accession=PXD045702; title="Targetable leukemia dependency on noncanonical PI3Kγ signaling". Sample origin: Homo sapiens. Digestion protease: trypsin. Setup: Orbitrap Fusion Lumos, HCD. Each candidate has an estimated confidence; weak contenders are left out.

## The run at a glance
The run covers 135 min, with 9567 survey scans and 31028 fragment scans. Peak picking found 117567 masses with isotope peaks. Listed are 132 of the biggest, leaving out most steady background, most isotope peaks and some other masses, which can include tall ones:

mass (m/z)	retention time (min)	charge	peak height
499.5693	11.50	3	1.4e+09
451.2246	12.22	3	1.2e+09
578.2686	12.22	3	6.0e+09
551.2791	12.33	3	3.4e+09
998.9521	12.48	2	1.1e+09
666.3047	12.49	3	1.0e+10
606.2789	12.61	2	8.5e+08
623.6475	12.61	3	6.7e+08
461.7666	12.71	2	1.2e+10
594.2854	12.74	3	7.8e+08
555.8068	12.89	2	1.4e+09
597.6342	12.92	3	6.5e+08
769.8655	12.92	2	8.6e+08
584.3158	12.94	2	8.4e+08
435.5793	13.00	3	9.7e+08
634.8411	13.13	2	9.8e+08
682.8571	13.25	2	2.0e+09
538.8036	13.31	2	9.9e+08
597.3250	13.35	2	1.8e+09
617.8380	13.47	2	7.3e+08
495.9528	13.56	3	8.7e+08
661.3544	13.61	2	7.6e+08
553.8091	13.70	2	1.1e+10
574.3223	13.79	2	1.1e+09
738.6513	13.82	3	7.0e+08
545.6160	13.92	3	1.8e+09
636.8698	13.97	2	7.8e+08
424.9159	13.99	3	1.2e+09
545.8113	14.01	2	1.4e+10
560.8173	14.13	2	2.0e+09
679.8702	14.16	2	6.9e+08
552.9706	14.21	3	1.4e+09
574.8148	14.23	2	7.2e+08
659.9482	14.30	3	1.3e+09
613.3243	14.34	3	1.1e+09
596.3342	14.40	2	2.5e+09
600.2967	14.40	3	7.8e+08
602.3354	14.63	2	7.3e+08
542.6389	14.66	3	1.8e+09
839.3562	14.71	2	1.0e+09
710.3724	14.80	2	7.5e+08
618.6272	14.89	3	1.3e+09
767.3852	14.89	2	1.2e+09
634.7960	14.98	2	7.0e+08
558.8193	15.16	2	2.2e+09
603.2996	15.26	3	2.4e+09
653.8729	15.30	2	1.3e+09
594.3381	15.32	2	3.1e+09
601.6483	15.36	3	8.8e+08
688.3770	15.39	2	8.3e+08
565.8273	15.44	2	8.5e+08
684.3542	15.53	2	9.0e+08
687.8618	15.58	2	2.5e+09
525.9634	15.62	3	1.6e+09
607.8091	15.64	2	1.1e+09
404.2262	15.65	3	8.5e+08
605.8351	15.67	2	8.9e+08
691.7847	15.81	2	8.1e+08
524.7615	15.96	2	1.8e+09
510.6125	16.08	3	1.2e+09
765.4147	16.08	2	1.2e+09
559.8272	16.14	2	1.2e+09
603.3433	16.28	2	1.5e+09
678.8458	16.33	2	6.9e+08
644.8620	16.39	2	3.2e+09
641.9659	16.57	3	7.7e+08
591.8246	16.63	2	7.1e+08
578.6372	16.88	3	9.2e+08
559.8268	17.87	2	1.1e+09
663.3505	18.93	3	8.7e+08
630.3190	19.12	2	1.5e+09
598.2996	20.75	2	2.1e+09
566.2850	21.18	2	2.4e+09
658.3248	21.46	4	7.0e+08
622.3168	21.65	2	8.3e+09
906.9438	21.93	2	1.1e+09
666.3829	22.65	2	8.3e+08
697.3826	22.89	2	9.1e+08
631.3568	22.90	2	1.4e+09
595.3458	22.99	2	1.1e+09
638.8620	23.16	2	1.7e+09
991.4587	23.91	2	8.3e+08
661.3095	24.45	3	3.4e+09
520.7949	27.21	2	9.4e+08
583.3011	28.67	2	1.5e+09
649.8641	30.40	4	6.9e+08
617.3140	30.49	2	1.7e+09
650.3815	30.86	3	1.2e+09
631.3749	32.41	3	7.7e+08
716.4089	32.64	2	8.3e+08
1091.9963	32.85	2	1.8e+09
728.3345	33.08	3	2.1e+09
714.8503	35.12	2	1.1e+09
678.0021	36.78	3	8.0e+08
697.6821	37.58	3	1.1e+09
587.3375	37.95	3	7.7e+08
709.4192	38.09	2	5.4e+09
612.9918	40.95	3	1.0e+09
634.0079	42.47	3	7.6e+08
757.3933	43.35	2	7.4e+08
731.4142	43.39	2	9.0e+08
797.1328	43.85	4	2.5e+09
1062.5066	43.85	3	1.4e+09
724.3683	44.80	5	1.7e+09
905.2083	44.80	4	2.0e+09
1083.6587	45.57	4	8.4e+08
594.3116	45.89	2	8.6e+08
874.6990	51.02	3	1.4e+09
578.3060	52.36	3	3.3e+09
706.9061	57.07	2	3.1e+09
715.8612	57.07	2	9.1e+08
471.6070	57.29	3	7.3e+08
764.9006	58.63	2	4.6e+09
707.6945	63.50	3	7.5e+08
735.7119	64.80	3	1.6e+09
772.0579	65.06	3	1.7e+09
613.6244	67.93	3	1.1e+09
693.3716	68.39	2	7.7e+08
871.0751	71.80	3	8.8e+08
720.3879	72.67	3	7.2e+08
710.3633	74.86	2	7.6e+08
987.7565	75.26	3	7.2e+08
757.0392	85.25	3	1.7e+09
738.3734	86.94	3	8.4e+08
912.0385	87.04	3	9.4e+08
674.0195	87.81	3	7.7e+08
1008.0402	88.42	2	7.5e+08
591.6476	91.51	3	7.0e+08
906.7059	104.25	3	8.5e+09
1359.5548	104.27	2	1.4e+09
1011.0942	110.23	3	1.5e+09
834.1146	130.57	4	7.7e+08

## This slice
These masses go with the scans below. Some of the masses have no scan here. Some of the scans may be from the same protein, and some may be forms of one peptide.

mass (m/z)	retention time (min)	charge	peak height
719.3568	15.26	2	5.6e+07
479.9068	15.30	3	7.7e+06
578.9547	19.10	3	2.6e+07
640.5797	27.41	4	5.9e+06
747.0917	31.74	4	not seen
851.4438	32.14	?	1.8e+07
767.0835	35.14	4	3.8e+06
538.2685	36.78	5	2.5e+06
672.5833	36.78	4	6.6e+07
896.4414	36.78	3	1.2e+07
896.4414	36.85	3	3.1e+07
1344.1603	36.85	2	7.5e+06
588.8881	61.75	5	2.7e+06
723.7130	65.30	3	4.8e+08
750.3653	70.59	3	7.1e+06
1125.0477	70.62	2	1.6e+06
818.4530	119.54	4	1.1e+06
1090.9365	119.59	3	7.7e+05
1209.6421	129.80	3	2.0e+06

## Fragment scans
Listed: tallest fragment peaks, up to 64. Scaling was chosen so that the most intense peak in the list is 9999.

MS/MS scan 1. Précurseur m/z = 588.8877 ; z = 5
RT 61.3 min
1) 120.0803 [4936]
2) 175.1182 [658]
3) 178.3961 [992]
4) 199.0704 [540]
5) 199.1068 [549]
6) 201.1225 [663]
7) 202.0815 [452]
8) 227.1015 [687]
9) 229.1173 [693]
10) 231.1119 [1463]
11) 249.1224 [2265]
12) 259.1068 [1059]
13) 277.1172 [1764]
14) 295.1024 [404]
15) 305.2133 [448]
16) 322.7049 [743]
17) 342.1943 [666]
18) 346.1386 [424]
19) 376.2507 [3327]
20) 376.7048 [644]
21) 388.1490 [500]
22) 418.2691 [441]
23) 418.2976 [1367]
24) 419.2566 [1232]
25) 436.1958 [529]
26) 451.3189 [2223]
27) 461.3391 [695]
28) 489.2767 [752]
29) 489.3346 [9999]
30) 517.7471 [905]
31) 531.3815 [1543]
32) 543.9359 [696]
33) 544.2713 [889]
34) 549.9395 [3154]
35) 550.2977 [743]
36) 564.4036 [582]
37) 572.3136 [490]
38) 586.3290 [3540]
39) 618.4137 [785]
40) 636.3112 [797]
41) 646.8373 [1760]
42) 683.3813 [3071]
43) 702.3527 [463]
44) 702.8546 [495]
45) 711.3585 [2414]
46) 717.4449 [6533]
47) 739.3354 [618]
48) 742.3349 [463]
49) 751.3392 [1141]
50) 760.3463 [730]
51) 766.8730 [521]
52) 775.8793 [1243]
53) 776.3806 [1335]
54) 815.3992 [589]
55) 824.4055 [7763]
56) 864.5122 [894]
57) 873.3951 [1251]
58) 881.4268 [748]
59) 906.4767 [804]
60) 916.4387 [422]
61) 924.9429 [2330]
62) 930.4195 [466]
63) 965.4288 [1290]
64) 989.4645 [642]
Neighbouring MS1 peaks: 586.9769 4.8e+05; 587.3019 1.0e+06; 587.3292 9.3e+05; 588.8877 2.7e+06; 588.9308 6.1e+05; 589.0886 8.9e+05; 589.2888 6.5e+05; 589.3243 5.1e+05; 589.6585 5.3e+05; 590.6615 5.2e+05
Best hit: (+304.21)-ALVEFESNPEETREPGS(+79.97)PPSVQR at M+1 (0.99)
Source protein: Coiled-coil domain-containing protein 86 (CCDC86, Q9H6F5)
Matched peaks:
Imm-F	120.0803
y1	175.1182
int. PE-CO	199.1068
int. VE-CO	201.1225
int. SN	202.0815
int. PE	227.1015
int. VE	229.1173
int. EF-CO	249.1224
int. EF-H2O	259.1068
int. EF	277.1172
tag ion	305.2133
y6++	342.1943
b1	376.2507
y7-H3PO4++	376.7048
a2	461.3391
y4	489.2767
b2	489.3346
y5	586.3290
y12-H3PO4++	646.8373
y6	683.3813
y13-H3PO4++	711.3585
b4	717.4449
int. PEETRE	742.3349
y13-H2O++	751.3392
y13++	760.3463
y14-H3PO4++	775.8793
y14-H3PO4++ 13C	776.3806
y15-H3PO4++	824.4055
b5	864.5122
y15++	873.3951
y16-H3PO4++	881.4268
y9-H3PO4	906.4767
y17-H3PO4++	924.9429
y16++	930.4195
y18-H3PO4++	989.4645

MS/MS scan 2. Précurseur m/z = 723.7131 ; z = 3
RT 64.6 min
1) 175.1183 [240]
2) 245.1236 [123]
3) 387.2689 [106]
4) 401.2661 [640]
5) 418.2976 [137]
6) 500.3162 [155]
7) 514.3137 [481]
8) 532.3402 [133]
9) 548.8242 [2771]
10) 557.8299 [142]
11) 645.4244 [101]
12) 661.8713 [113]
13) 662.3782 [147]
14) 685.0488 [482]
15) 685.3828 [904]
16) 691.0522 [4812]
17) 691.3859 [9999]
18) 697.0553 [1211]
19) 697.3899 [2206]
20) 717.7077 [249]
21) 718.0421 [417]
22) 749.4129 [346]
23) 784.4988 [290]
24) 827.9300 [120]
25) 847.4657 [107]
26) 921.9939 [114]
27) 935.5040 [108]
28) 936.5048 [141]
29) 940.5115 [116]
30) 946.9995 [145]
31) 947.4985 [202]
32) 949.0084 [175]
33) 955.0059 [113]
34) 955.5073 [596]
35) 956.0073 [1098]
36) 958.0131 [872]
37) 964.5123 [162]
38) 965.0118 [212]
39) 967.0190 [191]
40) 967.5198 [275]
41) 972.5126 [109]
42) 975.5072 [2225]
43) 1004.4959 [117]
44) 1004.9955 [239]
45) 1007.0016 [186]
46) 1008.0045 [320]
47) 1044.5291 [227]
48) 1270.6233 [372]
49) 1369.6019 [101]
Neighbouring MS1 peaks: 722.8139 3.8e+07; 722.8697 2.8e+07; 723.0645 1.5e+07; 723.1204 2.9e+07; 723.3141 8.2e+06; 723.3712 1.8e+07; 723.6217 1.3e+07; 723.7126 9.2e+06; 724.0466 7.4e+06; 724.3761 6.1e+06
Best hit: (+304.21)-LGGLRPES(+79.97)PESLTSVSR (0.99)
Source protein: Coiled-coil domain-containing protein 86 (CCDC86, Q9H6F5)
Matched peaks:
y1	175.1183
y2-NH3	245.1236
b5++	401.2661
b1	418.2976
b7++	514.3137
b3	532.3402
b8-H3PO4++	548.8242
b4	645.4244
b10-H3PO4++	661.8713
y6	662.3782
p-H3PO4+++	691.0522
p-H3PO4+++ 13C	691.3859
p-H2O+++	717.7077
p-NH3+++	718.0421
y7	749.4129
b5-NH3	784.4988
y9	975.5072
y10-H3PO4	1044.5291
y12-H3PO4	1270.6233

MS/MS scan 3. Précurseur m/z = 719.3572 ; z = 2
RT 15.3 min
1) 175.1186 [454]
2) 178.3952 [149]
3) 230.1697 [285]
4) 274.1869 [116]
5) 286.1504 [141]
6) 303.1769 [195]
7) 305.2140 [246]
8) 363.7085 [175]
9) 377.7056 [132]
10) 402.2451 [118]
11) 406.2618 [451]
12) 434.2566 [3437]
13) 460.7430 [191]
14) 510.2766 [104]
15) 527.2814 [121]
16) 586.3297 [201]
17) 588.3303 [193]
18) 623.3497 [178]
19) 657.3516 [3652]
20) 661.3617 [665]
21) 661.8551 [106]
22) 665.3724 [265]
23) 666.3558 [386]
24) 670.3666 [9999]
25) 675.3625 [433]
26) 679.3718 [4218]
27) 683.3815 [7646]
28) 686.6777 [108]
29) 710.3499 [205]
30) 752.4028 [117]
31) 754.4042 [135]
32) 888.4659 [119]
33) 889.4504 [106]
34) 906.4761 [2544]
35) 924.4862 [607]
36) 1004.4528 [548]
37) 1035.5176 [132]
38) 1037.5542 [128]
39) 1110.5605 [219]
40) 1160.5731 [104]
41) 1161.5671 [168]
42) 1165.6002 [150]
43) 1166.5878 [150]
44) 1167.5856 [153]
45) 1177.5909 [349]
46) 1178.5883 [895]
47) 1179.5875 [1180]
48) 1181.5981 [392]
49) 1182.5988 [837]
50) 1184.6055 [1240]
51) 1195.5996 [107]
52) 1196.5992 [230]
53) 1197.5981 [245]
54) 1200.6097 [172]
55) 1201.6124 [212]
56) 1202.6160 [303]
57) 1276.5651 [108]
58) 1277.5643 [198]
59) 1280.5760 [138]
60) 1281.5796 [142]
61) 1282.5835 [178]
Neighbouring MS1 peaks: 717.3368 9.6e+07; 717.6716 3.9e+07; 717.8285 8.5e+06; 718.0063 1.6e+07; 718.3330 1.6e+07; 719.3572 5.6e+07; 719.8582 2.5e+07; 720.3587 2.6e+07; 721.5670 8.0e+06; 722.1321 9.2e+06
Best hit: (+304.21)-EPGS(+79.97)PPSVQR (0.99)
Source protein: Coiled-coil domain-containing protein 86 (CCDC86, Q9H6F5)
Matched peaks:
y1	175.1186
y2-NH3	286.1504
y2	303.1769
tag ion	305.2140
y3	402.2451
a1	406.2618
b1	434.2566
y5	586.3297
b3	588.3303
b4-H3PO4	657.3516
y6-H2O	665.3724
y6-NH3	666.3558
p-H3PO4++	670.3666
y6	683.3815
p-H2O++	710.3499
y7-H3PO4	752.4028
b5-H3PO4	754.4042
y9-H3PO4	906.4761
y9	1004.4528
b8-H3PO4	1037.5542

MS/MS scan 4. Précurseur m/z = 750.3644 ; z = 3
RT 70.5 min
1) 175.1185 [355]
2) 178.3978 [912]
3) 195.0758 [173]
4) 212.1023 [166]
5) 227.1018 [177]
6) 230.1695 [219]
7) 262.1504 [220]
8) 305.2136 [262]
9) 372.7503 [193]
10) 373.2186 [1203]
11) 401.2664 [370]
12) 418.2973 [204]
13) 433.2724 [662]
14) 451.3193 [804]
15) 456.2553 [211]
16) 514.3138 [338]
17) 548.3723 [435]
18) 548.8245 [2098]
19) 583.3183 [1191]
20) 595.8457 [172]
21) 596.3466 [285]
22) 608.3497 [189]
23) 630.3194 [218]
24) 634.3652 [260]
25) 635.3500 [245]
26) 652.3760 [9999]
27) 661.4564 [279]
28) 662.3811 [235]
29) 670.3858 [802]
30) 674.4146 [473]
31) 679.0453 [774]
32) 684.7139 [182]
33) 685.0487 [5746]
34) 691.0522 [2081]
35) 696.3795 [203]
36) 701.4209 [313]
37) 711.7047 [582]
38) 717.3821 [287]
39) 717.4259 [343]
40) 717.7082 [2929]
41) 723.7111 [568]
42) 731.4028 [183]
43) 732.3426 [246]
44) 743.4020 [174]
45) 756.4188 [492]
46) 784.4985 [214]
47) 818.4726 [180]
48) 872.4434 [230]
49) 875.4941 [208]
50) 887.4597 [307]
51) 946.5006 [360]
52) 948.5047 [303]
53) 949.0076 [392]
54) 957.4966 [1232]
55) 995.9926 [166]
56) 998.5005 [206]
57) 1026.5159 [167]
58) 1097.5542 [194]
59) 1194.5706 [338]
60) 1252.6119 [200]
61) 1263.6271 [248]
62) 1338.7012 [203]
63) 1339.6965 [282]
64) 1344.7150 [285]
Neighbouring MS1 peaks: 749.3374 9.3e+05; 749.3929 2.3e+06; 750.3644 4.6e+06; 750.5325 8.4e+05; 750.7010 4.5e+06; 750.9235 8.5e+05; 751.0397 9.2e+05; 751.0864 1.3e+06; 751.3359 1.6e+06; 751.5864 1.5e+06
Compared with scan 2, this peptide measures about 79.95 Da heavier. Shared peaks include scan 2's b1, b5++, b7++, y1 and y6.
Best hit: (+304.21)-LGGLRPES(+79.97)PES(+79.97)LTSVSR (0.85)
Source protein: Coiled-coil domain-containing protein 86 (CCDC86, Q9H6F5)
Matched peaks:
y1	175.1185
y2	262.1504
tag ion	305.2136
b5++	401.2664
b1	418.2973
b7++	514.3138
b8-H3PO4++	548.8245
y6	662.3811
p-H3PO4+++	717.7082
y7-H3PO4	731.4028
b5-NH3	784.4985
y9-H3PO4	957.4966

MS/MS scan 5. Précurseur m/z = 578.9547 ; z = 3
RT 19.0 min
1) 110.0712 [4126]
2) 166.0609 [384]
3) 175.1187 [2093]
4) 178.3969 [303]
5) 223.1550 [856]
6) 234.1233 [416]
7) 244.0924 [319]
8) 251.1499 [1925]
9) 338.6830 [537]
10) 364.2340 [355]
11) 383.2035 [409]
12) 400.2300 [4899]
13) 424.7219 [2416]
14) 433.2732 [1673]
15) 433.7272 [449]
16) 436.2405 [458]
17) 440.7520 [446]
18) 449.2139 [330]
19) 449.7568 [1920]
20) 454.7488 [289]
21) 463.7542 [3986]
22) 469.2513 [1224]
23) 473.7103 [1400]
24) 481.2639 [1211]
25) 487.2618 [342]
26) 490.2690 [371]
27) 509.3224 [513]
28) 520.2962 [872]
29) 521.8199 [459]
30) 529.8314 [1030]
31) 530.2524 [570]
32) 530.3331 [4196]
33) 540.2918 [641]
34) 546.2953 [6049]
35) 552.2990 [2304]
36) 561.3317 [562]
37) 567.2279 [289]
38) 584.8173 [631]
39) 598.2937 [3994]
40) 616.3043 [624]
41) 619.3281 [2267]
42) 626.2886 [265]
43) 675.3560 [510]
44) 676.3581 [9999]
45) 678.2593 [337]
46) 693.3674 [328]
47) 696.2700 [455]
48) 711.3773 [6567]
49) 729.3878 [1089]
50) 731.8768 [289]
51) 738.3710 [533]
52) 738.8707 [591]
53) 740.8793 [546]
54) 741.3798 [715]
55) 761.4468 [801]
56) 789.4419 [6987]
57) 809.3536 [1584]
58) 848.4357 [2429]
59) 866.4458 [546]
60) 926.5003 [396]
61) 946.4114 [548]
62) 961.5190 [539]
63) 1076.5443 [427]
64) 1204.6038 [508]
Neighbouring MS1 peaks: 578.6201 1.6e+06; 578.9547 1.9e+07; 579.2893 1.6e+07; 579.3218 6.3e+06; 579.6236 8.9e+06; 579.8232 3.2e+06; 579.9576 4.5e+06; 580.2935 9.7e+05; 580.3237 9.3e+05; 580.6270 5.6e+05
Best hit: (+304.21)-QQDLHLES(+79.97)PQR (0.99)
Source protein: Coiled-coil domain-containing protein 86 (CCDC86, Q9H6F5)
Matched peaks:
Imm-H	110.0712
y1	175.1187
int. LH-CO	223.1550
int. QD	244.0924
int. LH	251.1499
int. LHL	364.2340
y3-NH3	383.2035
y3	400.2300
y7-H3PO4++	424.7219
b1	433.2732
b5-H2O++	454.7488
b5++	463.7542
y4-H3PO4	469.2513
y7++	473.7103
y8-H3PO4++	481.2639
b6++	520.2962
y8++	530.2524
p-H3PO4+++	546.2953
b2	561.3317
y4	567.2279
b7++	584.8173
y5-H3PO4	598.2937
b8-H3PO4++	619.3281
b3	676.3581
y5-H2O	678.2593
y5	696.2700
y6-H3PO4	711.3773
b10-H3PO4++	731.8768
a4	761.4468
b4	789.4419
y6	809.3536
y7-H3PO4	848.4357
b5	926.5003
y7	946.4114
y8-H3PO4	961.5190
y9-H3PO4	1076.5443
y10-H3PO4	1204.6038

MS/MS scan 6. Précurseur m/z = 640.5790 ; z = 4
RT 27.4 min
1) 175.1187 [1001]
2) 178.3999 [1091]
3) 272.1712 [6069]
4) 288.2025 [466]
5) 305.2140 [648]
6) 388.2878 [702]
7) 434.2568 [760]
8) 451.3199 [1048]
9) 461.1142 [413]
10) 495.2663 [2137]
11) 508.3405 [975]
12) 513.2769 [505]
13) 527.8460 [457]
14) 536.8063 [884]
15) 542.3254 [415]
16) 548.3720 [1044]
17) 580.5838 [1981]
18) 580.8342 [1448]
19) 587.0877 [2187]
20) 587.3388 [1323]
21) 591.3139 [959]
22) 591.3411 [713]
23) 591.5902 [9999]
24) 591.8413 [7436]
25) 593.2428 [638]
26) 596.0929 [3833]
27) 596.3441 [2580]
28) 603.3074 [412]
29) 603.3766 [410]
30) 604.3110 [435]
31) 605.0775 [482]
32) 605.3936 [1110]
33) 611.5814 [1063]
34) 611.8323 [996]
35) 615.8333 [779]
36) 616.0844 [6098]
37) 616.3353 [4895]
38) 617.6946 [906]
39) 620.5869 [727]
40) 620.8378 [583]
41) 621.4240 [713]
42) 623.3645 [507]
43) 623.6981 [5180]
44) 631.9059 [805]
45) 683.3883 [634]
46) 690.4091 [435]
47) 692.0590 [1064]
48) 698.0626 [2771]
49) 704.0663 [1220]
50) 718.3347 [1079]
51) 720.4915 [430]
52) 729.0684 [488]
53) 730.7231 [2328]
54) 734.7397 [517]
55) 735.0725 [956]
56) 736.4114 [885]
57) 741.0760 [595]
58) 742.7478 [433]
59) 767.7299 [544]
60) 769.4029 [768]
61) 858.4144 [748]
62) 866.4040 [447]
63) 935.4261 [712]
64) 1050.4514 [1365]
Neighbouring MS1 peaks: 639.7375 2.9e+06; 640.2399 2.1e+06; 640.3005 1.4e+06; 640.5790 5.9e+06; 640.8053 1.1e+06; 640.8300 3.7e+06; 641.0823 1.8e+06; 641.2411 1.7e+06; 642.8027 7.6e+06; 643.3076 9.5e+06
Best hit: (+304.21)-AGLGSPERPPK(+304.21)TS(+79.97)PGS(+79.97)PR (0.80) / (+304.21)-AGLGSPERPPK(+304.21)T(+79.97)SPGS(+79.97)PR (0.05)
Source protein: Coiled-coil domain-containing protein 86 (CCDC86, Q9H6F5)
Matched peaks under the best match:
y1	175.1187
y2	272.1712
tag ion	305.2140
y5-H3PO4	495.2663
b8++	536.8063
y5	593.2428
b4	603.3766
p-H3PO4++++	616.0844
p-H3PO4++++ 13C	616.3353
b5	690.4091

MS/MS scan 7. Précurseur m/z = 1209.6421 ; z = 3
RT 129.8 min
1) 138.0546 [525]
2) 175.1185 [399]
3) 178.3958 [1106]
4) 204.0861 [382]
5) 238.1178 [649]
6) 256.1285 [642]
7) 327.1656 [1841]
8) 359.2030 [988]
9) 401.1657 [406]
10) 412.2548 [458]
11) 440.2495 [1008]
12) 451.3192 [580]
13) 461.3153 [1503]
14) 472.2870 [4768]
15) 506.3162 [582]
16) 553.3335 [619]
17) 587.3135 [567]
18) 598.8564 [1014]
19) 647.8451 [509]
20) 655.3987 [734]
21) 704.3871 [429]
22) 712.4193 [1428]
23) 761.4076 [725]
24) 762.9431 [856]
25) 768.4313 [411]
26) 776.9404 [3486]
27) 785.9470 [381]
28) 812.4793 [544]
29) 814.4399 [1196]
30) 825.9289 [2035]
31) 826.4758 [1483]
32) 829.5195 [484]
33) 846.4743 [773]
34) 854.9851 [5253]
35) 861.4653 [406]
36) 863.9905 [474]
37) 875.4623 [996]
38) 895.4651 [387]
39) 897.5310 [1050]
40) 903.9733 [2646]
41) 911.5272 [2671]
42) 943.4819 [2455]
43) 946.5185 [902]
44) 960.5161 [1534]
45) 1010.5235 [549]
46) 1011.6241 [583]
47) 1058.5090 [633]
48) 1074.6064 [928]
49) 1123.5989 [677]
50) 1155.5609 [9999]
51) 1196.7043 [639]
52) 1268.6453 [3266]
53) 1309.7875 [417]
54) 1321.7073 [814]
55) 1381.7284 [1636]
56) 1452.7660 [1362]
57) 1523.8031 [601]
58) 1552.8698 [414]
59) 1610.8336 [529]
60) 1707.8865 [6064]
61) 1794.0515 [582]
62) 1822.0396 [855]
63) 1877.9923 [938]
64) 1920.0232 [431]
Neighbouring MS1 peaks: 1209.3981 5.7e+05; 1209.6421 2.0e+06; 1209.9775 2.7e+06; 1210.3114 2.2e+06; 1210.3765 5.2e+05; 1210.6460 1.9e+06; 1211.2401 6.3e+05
Best hit: (+304.21)-RPLSAS(+79.97)LGQLNEVGLPSAAILPDEGAVDLPSR (0.95)
Source protein: Roquin-1 (RC3H1, Q5TC82)
Matched peaks:
y1	175.1185
int. PSA-H2O	238.1178
int. PSA	256.1285
int. PSAA	327.1656
y3	359.2030
int. LGQL	412.2548
int. PSAAI	440.2495
b1	461.3153
y4	472.2870
b7-H3PO4++	506.3162
int. PSAAIL	553.3335
y5	587.3135
b9-H3PO4++	598.8564
b9++	647.8451
b10-H3PO4++	655.3987
b10++	704.3871
b11-H3PO4++	712.4193
b11++	761.4076
b12-H3PO4++	776.9404
y8	814.4399
b12++	825.9289
b13-H3PO4++	826.4758
b5	829.5195
b14-H3PO4++	854.9851
b13++	875.4623
b14-NH3++	895.4651
b14++	903.9733
b15-H3PO4++	911.5272
y9	943.4819
b15++	960.5161
b7-H3PO4	1011.6241
y10	1058.5090
b19-H3PO4++	1074.6064
b19++	1123.5989
y11	1155.5609
b9-H3PO4	1196.7043
y12	1268.6453
b10-H3PO4	1309.7875
y13	1381.7284
y14	1452.7660
y15	1523.8031
b12-H3PO4	1552.8698
y16	1610.8336
y17	1707.8865
b15-H3PO4	1822.0396
y19	1877.9923
b15	1920.0232

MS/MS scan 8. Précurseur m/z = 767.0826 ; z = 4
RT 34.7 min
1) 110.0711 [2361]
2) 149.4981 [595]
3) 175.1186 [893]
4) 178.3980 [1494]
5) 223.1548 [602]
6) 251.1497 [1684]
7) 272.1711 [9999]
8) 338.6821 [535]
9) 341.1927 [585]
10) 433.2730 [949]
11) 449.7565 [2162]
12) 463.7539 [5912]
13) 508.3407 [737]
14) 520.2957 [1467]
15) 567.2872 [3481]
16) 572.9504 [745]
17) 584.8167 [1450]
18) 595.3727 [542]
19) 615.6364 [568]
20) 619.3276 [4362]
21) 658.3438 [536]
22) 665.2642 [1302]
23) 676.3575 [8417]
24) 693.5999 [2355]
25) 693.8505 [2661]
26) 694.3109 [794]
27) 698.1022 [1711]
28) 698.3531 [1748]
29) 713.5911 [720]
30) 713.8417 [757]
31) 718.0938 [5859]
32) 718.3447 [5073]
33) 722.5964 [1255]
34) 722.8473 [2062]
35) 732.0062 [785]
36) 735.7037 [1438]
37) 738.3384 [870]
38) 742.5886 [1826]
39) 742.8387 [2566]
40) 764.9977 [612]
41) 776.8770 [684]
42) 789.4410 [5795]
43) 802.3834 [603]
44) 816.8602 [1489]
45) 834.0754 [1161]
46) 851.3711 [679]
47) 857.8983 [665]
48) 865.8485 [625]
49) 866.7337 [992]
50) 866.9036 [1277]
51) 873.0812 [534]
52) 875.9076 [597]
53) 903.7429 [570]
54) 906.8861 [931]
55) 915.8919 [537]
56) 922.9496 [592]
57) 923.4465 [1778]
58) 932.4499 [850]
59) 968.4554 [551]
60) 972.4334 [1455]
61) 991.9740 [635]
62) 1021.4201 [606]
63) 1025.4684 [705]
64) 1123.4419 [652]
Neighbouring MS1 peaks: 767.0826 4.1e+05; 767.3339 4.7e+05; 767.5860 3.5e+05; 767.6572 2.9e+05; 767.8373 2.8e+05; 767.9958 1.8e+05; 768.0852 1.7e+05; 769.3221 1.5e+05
Against scan 5, this peptide measures about 1330.46 Da heavier. The peaks in common include that scan's b1, b3, b4, b5++, b6++, b7++ and y1.
Best hit: (+304.21)-QQDLHLES(+79.97)PQRQPEYS(+79.97)PES(+79.97)PR (0.85) / (+304.21)-QQDLHLES(+79.97)PQRQPEY(+79.97)SPES(+79.97)PR (0.15)
Source protein: Coiled-coil domain-containing protein 86 (CCDC86, Q9H6F5)
Matched peaks under the best match:
Imm-H	110.0711
y1	175.1186
int. LH-CO	223.1548
int. LH	251.1497
y2	272.1711
y3-H3PO4	341.1927
b1	433.2730
b5++	463.7539
b6++	520.2957
y5-H3PO4	567.2872
b11+++	572.9504
b7++	584.8167
b12+++	615.6364
b8-H3PO4++	619.3276
b3-H2O	658.3438
y5	665.2642
b3	676.3575
p-H3PO4++++	742.5886
p-H3PO4++++ 13C	742.8387
b4	789.4410
y13-H3PO4++	816.8602
y13++	865.8485
b12++	922.9496
y16-H3PO4++	1021.4201
y9-H3PO4	1123.4419

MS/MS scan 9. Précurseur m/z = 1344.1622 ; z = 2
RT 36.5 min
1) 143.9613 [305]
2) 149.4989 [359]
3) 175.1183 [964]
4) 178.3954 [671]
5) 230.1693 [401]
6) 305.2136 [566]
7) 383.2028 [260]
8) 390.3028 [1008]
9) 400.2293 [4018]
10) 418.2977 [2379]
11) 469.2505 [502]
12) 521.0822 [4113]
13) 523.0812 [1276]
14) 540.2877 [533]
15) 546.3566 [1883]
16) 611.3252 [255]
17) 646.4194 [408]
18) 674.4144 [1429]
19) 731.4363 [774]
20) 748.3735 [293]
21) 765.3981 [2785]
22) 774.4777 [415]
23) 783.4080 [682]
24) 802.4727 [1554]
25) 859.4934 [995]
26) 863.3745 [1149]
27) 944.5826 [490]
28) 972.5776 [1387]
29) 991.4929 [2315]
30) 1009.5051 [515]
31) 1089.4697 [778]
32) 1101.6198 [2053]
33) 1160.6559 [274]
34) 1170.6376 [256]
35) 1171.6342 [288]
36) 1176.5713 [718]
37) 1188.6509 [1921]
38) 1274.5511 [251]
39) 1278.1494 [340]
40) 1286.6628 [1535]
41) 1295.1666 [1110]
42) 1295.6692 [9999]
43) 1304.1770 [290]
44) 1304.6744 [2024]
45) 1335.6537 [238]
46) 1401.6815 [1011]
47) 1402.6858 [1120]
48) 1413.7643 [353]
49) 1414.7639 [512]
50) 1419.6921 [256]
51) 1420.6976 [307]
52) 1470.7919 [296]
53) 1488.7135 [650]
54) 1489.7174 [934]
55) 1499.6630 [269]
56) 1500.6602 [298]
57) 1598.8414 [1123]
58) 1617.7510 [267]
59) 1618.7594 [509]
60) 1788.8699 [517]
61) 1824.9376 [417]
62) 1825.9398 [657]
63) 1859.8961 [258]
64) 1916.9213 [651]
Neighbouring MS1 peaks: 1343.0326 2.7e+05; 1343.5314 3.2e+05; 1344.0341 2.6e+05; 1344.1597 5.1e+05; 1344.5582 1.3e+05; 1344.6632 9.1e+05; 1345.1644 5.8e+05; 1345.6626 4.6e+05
Best hit: (+304.21)-LQQGAGLESPQGQPEPGAAS(+79.97)PQR (0.99)
Source protein: Coiled-coil domain-containing protein 86 (CCDC86, Q9H6F5)
Matched peaks:
y1	175.1183
tag ion	305.2136
y3-NH3	383.2028
a1	390.3028
y3	400.2293
b1	418.2977
y4-H3PO4	469.2505
y5-H3PO4	540.2877
b2	546.3566
y6-H3PO4	611.3252
a3	646.4194
b3	674.4144
b4	731.4363
y8-H3PO4	765.3981
a5	774.4777
b5	802.4727
b6	859.4934
y8	863.3745
a7	944.5826
b7	972.5776
y10-H3PO4	991.4929
y10	1089.4697
b8	1101.6198
a9	1160.6559
b9-H2O	1170.6376
b9-NH3	1171.6342
y12-H3PO4	1176.5713
b9	1188.6509
y12	1274.5511
p-H3PO4++	1295.1666
p-NH3++	1335.6537
y14-H3PO4	1401.6815
y14-H3PO4 13C	1402.6858
b11	1413.7643
b11 13C	1414.7639
b12	1470.7919
y15-H3PO4	1488.7135
y15-H3PO4 13C	1489.7174
y14	1499.6630
y14 13C	1500.6602
b13	1598.8414
y16-H3PO4	1617.7510
y16-H3PO4 13C	1618.7594
b15	1824.9376
b15 13C	1825.9398

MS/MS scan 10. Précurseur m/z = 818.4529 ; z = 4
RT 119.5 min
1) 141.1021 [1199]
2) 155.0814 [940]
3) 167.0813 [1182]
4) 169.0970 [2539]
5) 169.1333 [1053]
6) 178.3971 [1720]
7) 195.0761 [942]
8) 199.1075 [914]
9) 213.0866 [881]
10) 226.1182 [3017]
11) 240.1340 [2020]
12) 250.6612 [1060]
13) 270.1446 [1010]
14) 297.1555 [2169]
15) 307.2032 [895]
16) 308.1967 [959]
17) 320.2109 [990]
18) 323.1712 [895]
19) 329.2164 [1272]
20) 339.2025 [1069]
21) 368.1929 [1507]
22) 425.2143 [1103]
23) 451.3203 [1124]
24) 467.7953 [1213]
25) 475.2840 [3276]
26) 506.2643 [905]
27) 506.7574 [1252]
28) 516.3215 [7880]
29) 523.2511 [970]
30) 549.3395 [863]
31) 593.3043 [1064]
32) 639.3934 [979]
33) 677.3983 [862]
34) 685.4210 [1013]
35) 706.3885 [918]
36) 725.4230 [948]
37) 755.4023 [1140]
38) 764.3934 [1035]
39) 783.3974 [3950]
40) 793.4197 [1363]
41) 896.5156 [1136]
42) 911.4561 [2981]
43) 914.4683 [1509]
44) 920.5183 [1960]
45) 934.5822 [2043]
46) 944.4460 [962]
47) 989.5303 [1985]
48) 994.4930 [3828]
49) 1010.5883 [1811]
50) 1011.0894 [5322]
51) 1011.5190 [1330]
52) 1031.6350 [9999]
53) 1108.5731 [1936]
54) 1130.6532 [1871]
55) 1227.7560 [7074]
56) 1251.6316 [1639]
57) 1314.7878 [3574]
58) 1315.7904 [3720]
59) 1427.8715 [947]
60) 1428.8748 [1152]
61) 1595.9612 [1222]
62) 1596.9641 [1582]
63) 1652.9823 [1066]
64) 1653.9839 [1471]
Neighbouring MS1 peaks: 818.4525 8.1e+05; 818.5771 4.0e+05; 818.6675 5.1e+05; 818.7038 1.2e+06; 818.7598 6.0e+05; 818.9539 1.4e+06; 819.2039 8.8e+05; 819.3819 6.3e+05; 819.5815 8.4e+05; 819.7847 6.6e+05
Best hit: (+304.21)-TS(+79.97)PLQTPAAPGAAAGPALSPVPPVVHLTLR (0.85)
Source protein: Apoptosis regulator Bcl-2 (BCL2, P10415)
Matched peaks:
int. PA-CO	141.1021
int. PG	155.0814
int. PA	169.0970
int. TP	199.1075
int. APG	226.1182
int. PAA	240.1340
int. TPA	270.1446
int. AAPG	297.1555
int. PLQ	339.2025
int. PGAAA	368.1929
int. PGAAAG	425.2143
y8++	467.7953
b2-H3PO4	475.2840
y9++	516.3215
y5	639.3934
b4-H3PO4	685.4210
a4	755.4023
b4	783.3974
b5	911.4561
y8	934.5822
b6-H2O	994.4930
y21++	1010.5883
y9	1031.6350
y11	1227.7560
b9	1251.6316
y12	1314.7878
y12 13C	1315.7904
y13	1427.8715
y13 13C	1428.8748
y15	1595.9612
y15 13C	1596.9641
y16	1652.9823
y16 13C	1653.9839

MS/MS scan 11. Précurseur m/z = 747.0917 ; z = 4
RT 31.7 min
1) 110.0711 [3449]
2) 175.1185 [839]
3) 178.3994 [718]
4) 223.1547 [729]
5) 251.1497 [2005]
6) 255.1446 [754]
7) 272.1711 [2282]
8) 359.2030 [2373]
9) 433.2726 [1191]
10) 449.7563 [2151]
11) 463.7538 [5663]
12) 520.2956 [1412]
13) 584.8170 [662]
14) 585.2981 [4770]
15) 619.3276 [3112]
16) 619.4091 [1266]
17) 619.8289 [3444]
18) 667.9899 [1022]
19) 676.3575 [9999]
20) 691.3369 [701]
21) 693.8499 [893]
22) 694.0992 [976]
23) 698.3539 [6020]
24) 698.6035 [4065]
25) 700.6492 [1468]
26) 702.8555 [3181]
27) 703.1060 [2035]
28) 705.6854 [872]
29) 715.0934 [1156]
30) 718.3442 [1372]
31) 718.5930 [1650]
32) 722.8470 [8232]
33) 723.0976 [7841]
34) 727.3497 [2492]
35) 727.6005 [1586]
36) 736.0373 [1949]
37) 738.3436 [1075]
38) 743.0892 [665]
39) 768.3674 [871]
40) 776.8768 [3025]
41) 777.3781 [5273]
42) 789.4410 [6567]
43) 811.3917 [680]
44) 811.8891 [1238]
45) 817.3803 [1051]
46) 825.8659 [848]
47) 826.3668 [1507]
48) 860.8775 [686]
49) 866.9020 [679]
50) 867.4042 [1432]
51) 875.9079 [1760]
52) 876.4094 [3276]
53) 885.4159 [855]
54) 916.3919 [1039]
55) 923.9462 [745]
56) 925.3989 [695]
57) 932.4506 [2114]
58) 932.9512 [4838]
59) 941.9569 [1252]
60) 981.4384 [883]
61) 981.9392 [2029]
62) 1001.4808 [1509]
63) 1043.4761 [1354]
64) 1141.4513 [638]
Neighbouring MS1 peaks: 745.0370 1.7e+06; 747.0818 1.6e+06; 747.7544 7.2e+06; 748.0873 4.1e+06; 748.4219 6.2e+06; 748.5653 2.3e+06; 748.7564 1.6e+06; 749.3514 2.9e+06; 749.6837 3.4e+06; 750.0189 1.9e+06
Against scan 8, the neutral mass is about 79.96 Da lighter. Shared peaks include scan 8's b1, b3, b4, b5++, b6++, b7++, y1 and y2. Moved by the same mass, divided by the ion's charge: scan 8's y5 to 585.2981, y13++ to 825.8659.
Best hit: (+304.21)-QQDLHLES(+79.97)PQRQPEYS(+79.97)PESPR (0.99)
Source protein: Coiled-coil domain-containing protein 86 (CCDC86, Q9H6F5)
Matched peaks:
Imm-H	110.0711
y1	175.1185
y2-NH3	255.1446
y2	272.1711
y3	359.2030
b1	433.2726
b5++	463.7538
b6++	520.2956
b7++	584.8170
y5	585.2981
b8-H3PO4++	619.3276
b8-H3PO4++ 13C	619.8289
b3	676.3575
y13-H3PO4++	776.8768
y13-H3PO4++ 13C	777.3781
b4	789.4410
y7-H3PO4	817.3803
y13++	825.8659
y13++ 13C	826.3668
y16-H3PO4++	981.4384
y16-H3PO4++ 13C	981.9392
y9-H3PO4	1043.4761
y9	1141.4513

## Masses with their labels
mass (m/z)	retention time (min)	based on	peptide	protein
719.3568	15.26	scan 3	(+304.21)-EPGS(+79.97)PPSVQR	CCDC86
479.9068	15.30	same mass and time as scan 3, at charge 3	(+304.21)-EPGS(+79.97)PPSVQR	CCDC86
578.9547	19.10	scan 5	(+304.21)-QQDLHLES(+79.97)PQR	CCDC86
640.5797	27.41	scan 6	(+304.21)-AGLGSPERPPK(+304.21)TS(+79.97)PGS(+79.97)PR (site uncertain)	CCDC86
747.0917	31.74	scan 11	(+304.21)-QQDLHLES(+79.97)PQRQPEYS(+79.97)PESPR	CCDC86
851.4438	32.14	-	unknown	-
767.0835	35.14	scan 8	(+304.21)-QQDLHLES(+79.97)PQRQPEYS(+79.97)PES(+79.97)PR (site uncertain)	CCDC86
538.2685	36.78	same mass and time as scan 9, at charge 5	(+304.21)-LQQGAGLESPQGQPEPGAAS(+79.97)PQR	CCDC86
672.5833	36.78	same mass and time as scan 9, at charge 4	(+304.21)-LQQGAGLESPQGQPEPGAAS(+79.97)PQR	CCDC86
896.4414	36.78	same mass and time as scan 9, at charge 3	(+304.21)-LQQGAGLESPQGQPEPGAAS(+79.97)PQR	CCDC86
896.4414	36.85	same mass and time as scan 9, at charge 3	(+304.21)-LQQGAGLESPQGQPEPGAAS(+79.97)PQR	CCDC86
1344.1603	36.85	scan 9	(+304.21)-LQQGAGLESPQGQPEPGAAS(+79.97)PQR	CCDC86
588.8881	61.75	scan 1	(+304.21)-ALVEFESNPEETREPGS(+79.97)PPSVQR at M+1	CCDC86
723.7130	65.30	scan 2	(+304.21)-LGGLRPES(+79.97)PESLTSVSR	CCDC86
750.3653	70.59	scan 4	(+304.21)-LGGLRPES(+79.97)PES(+79.97)LTSVSR	CCDC86
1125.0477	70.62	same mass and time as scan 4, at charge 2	(+304.21)-LGGLRPES(+79.97)PES(+79.97)LTSVSR	CCDC86
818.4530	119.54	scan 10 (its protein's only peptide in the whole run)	(+304.21)-TS(+79.97)PLQTPAAPGAAAGPALSPVPPVVHLTLR	BCL2 (rests on one peptide)
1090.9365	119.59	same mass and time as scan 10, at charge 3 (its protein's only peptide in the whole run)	(+304.21)-TS(+79.97)PLQTPAAPGAAAGPALSPVPPVVHLTLR	BCL2 (rests on one peptide)
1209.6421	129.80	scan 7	(+304.21)-RPLSAS(+79.97)LGQLNEVGLPSAAILPDEGAVDLPSR	RC3H1

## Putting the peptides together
- Scans 1, 2, 3, 4, 5, 6, 8, 9 and 11: 7 peptides of Coiled-coil domain-containing protein 86 (CCDC86, Q9H6F5). These scans cover residues 11-27 and 31-115 of its 360 residues.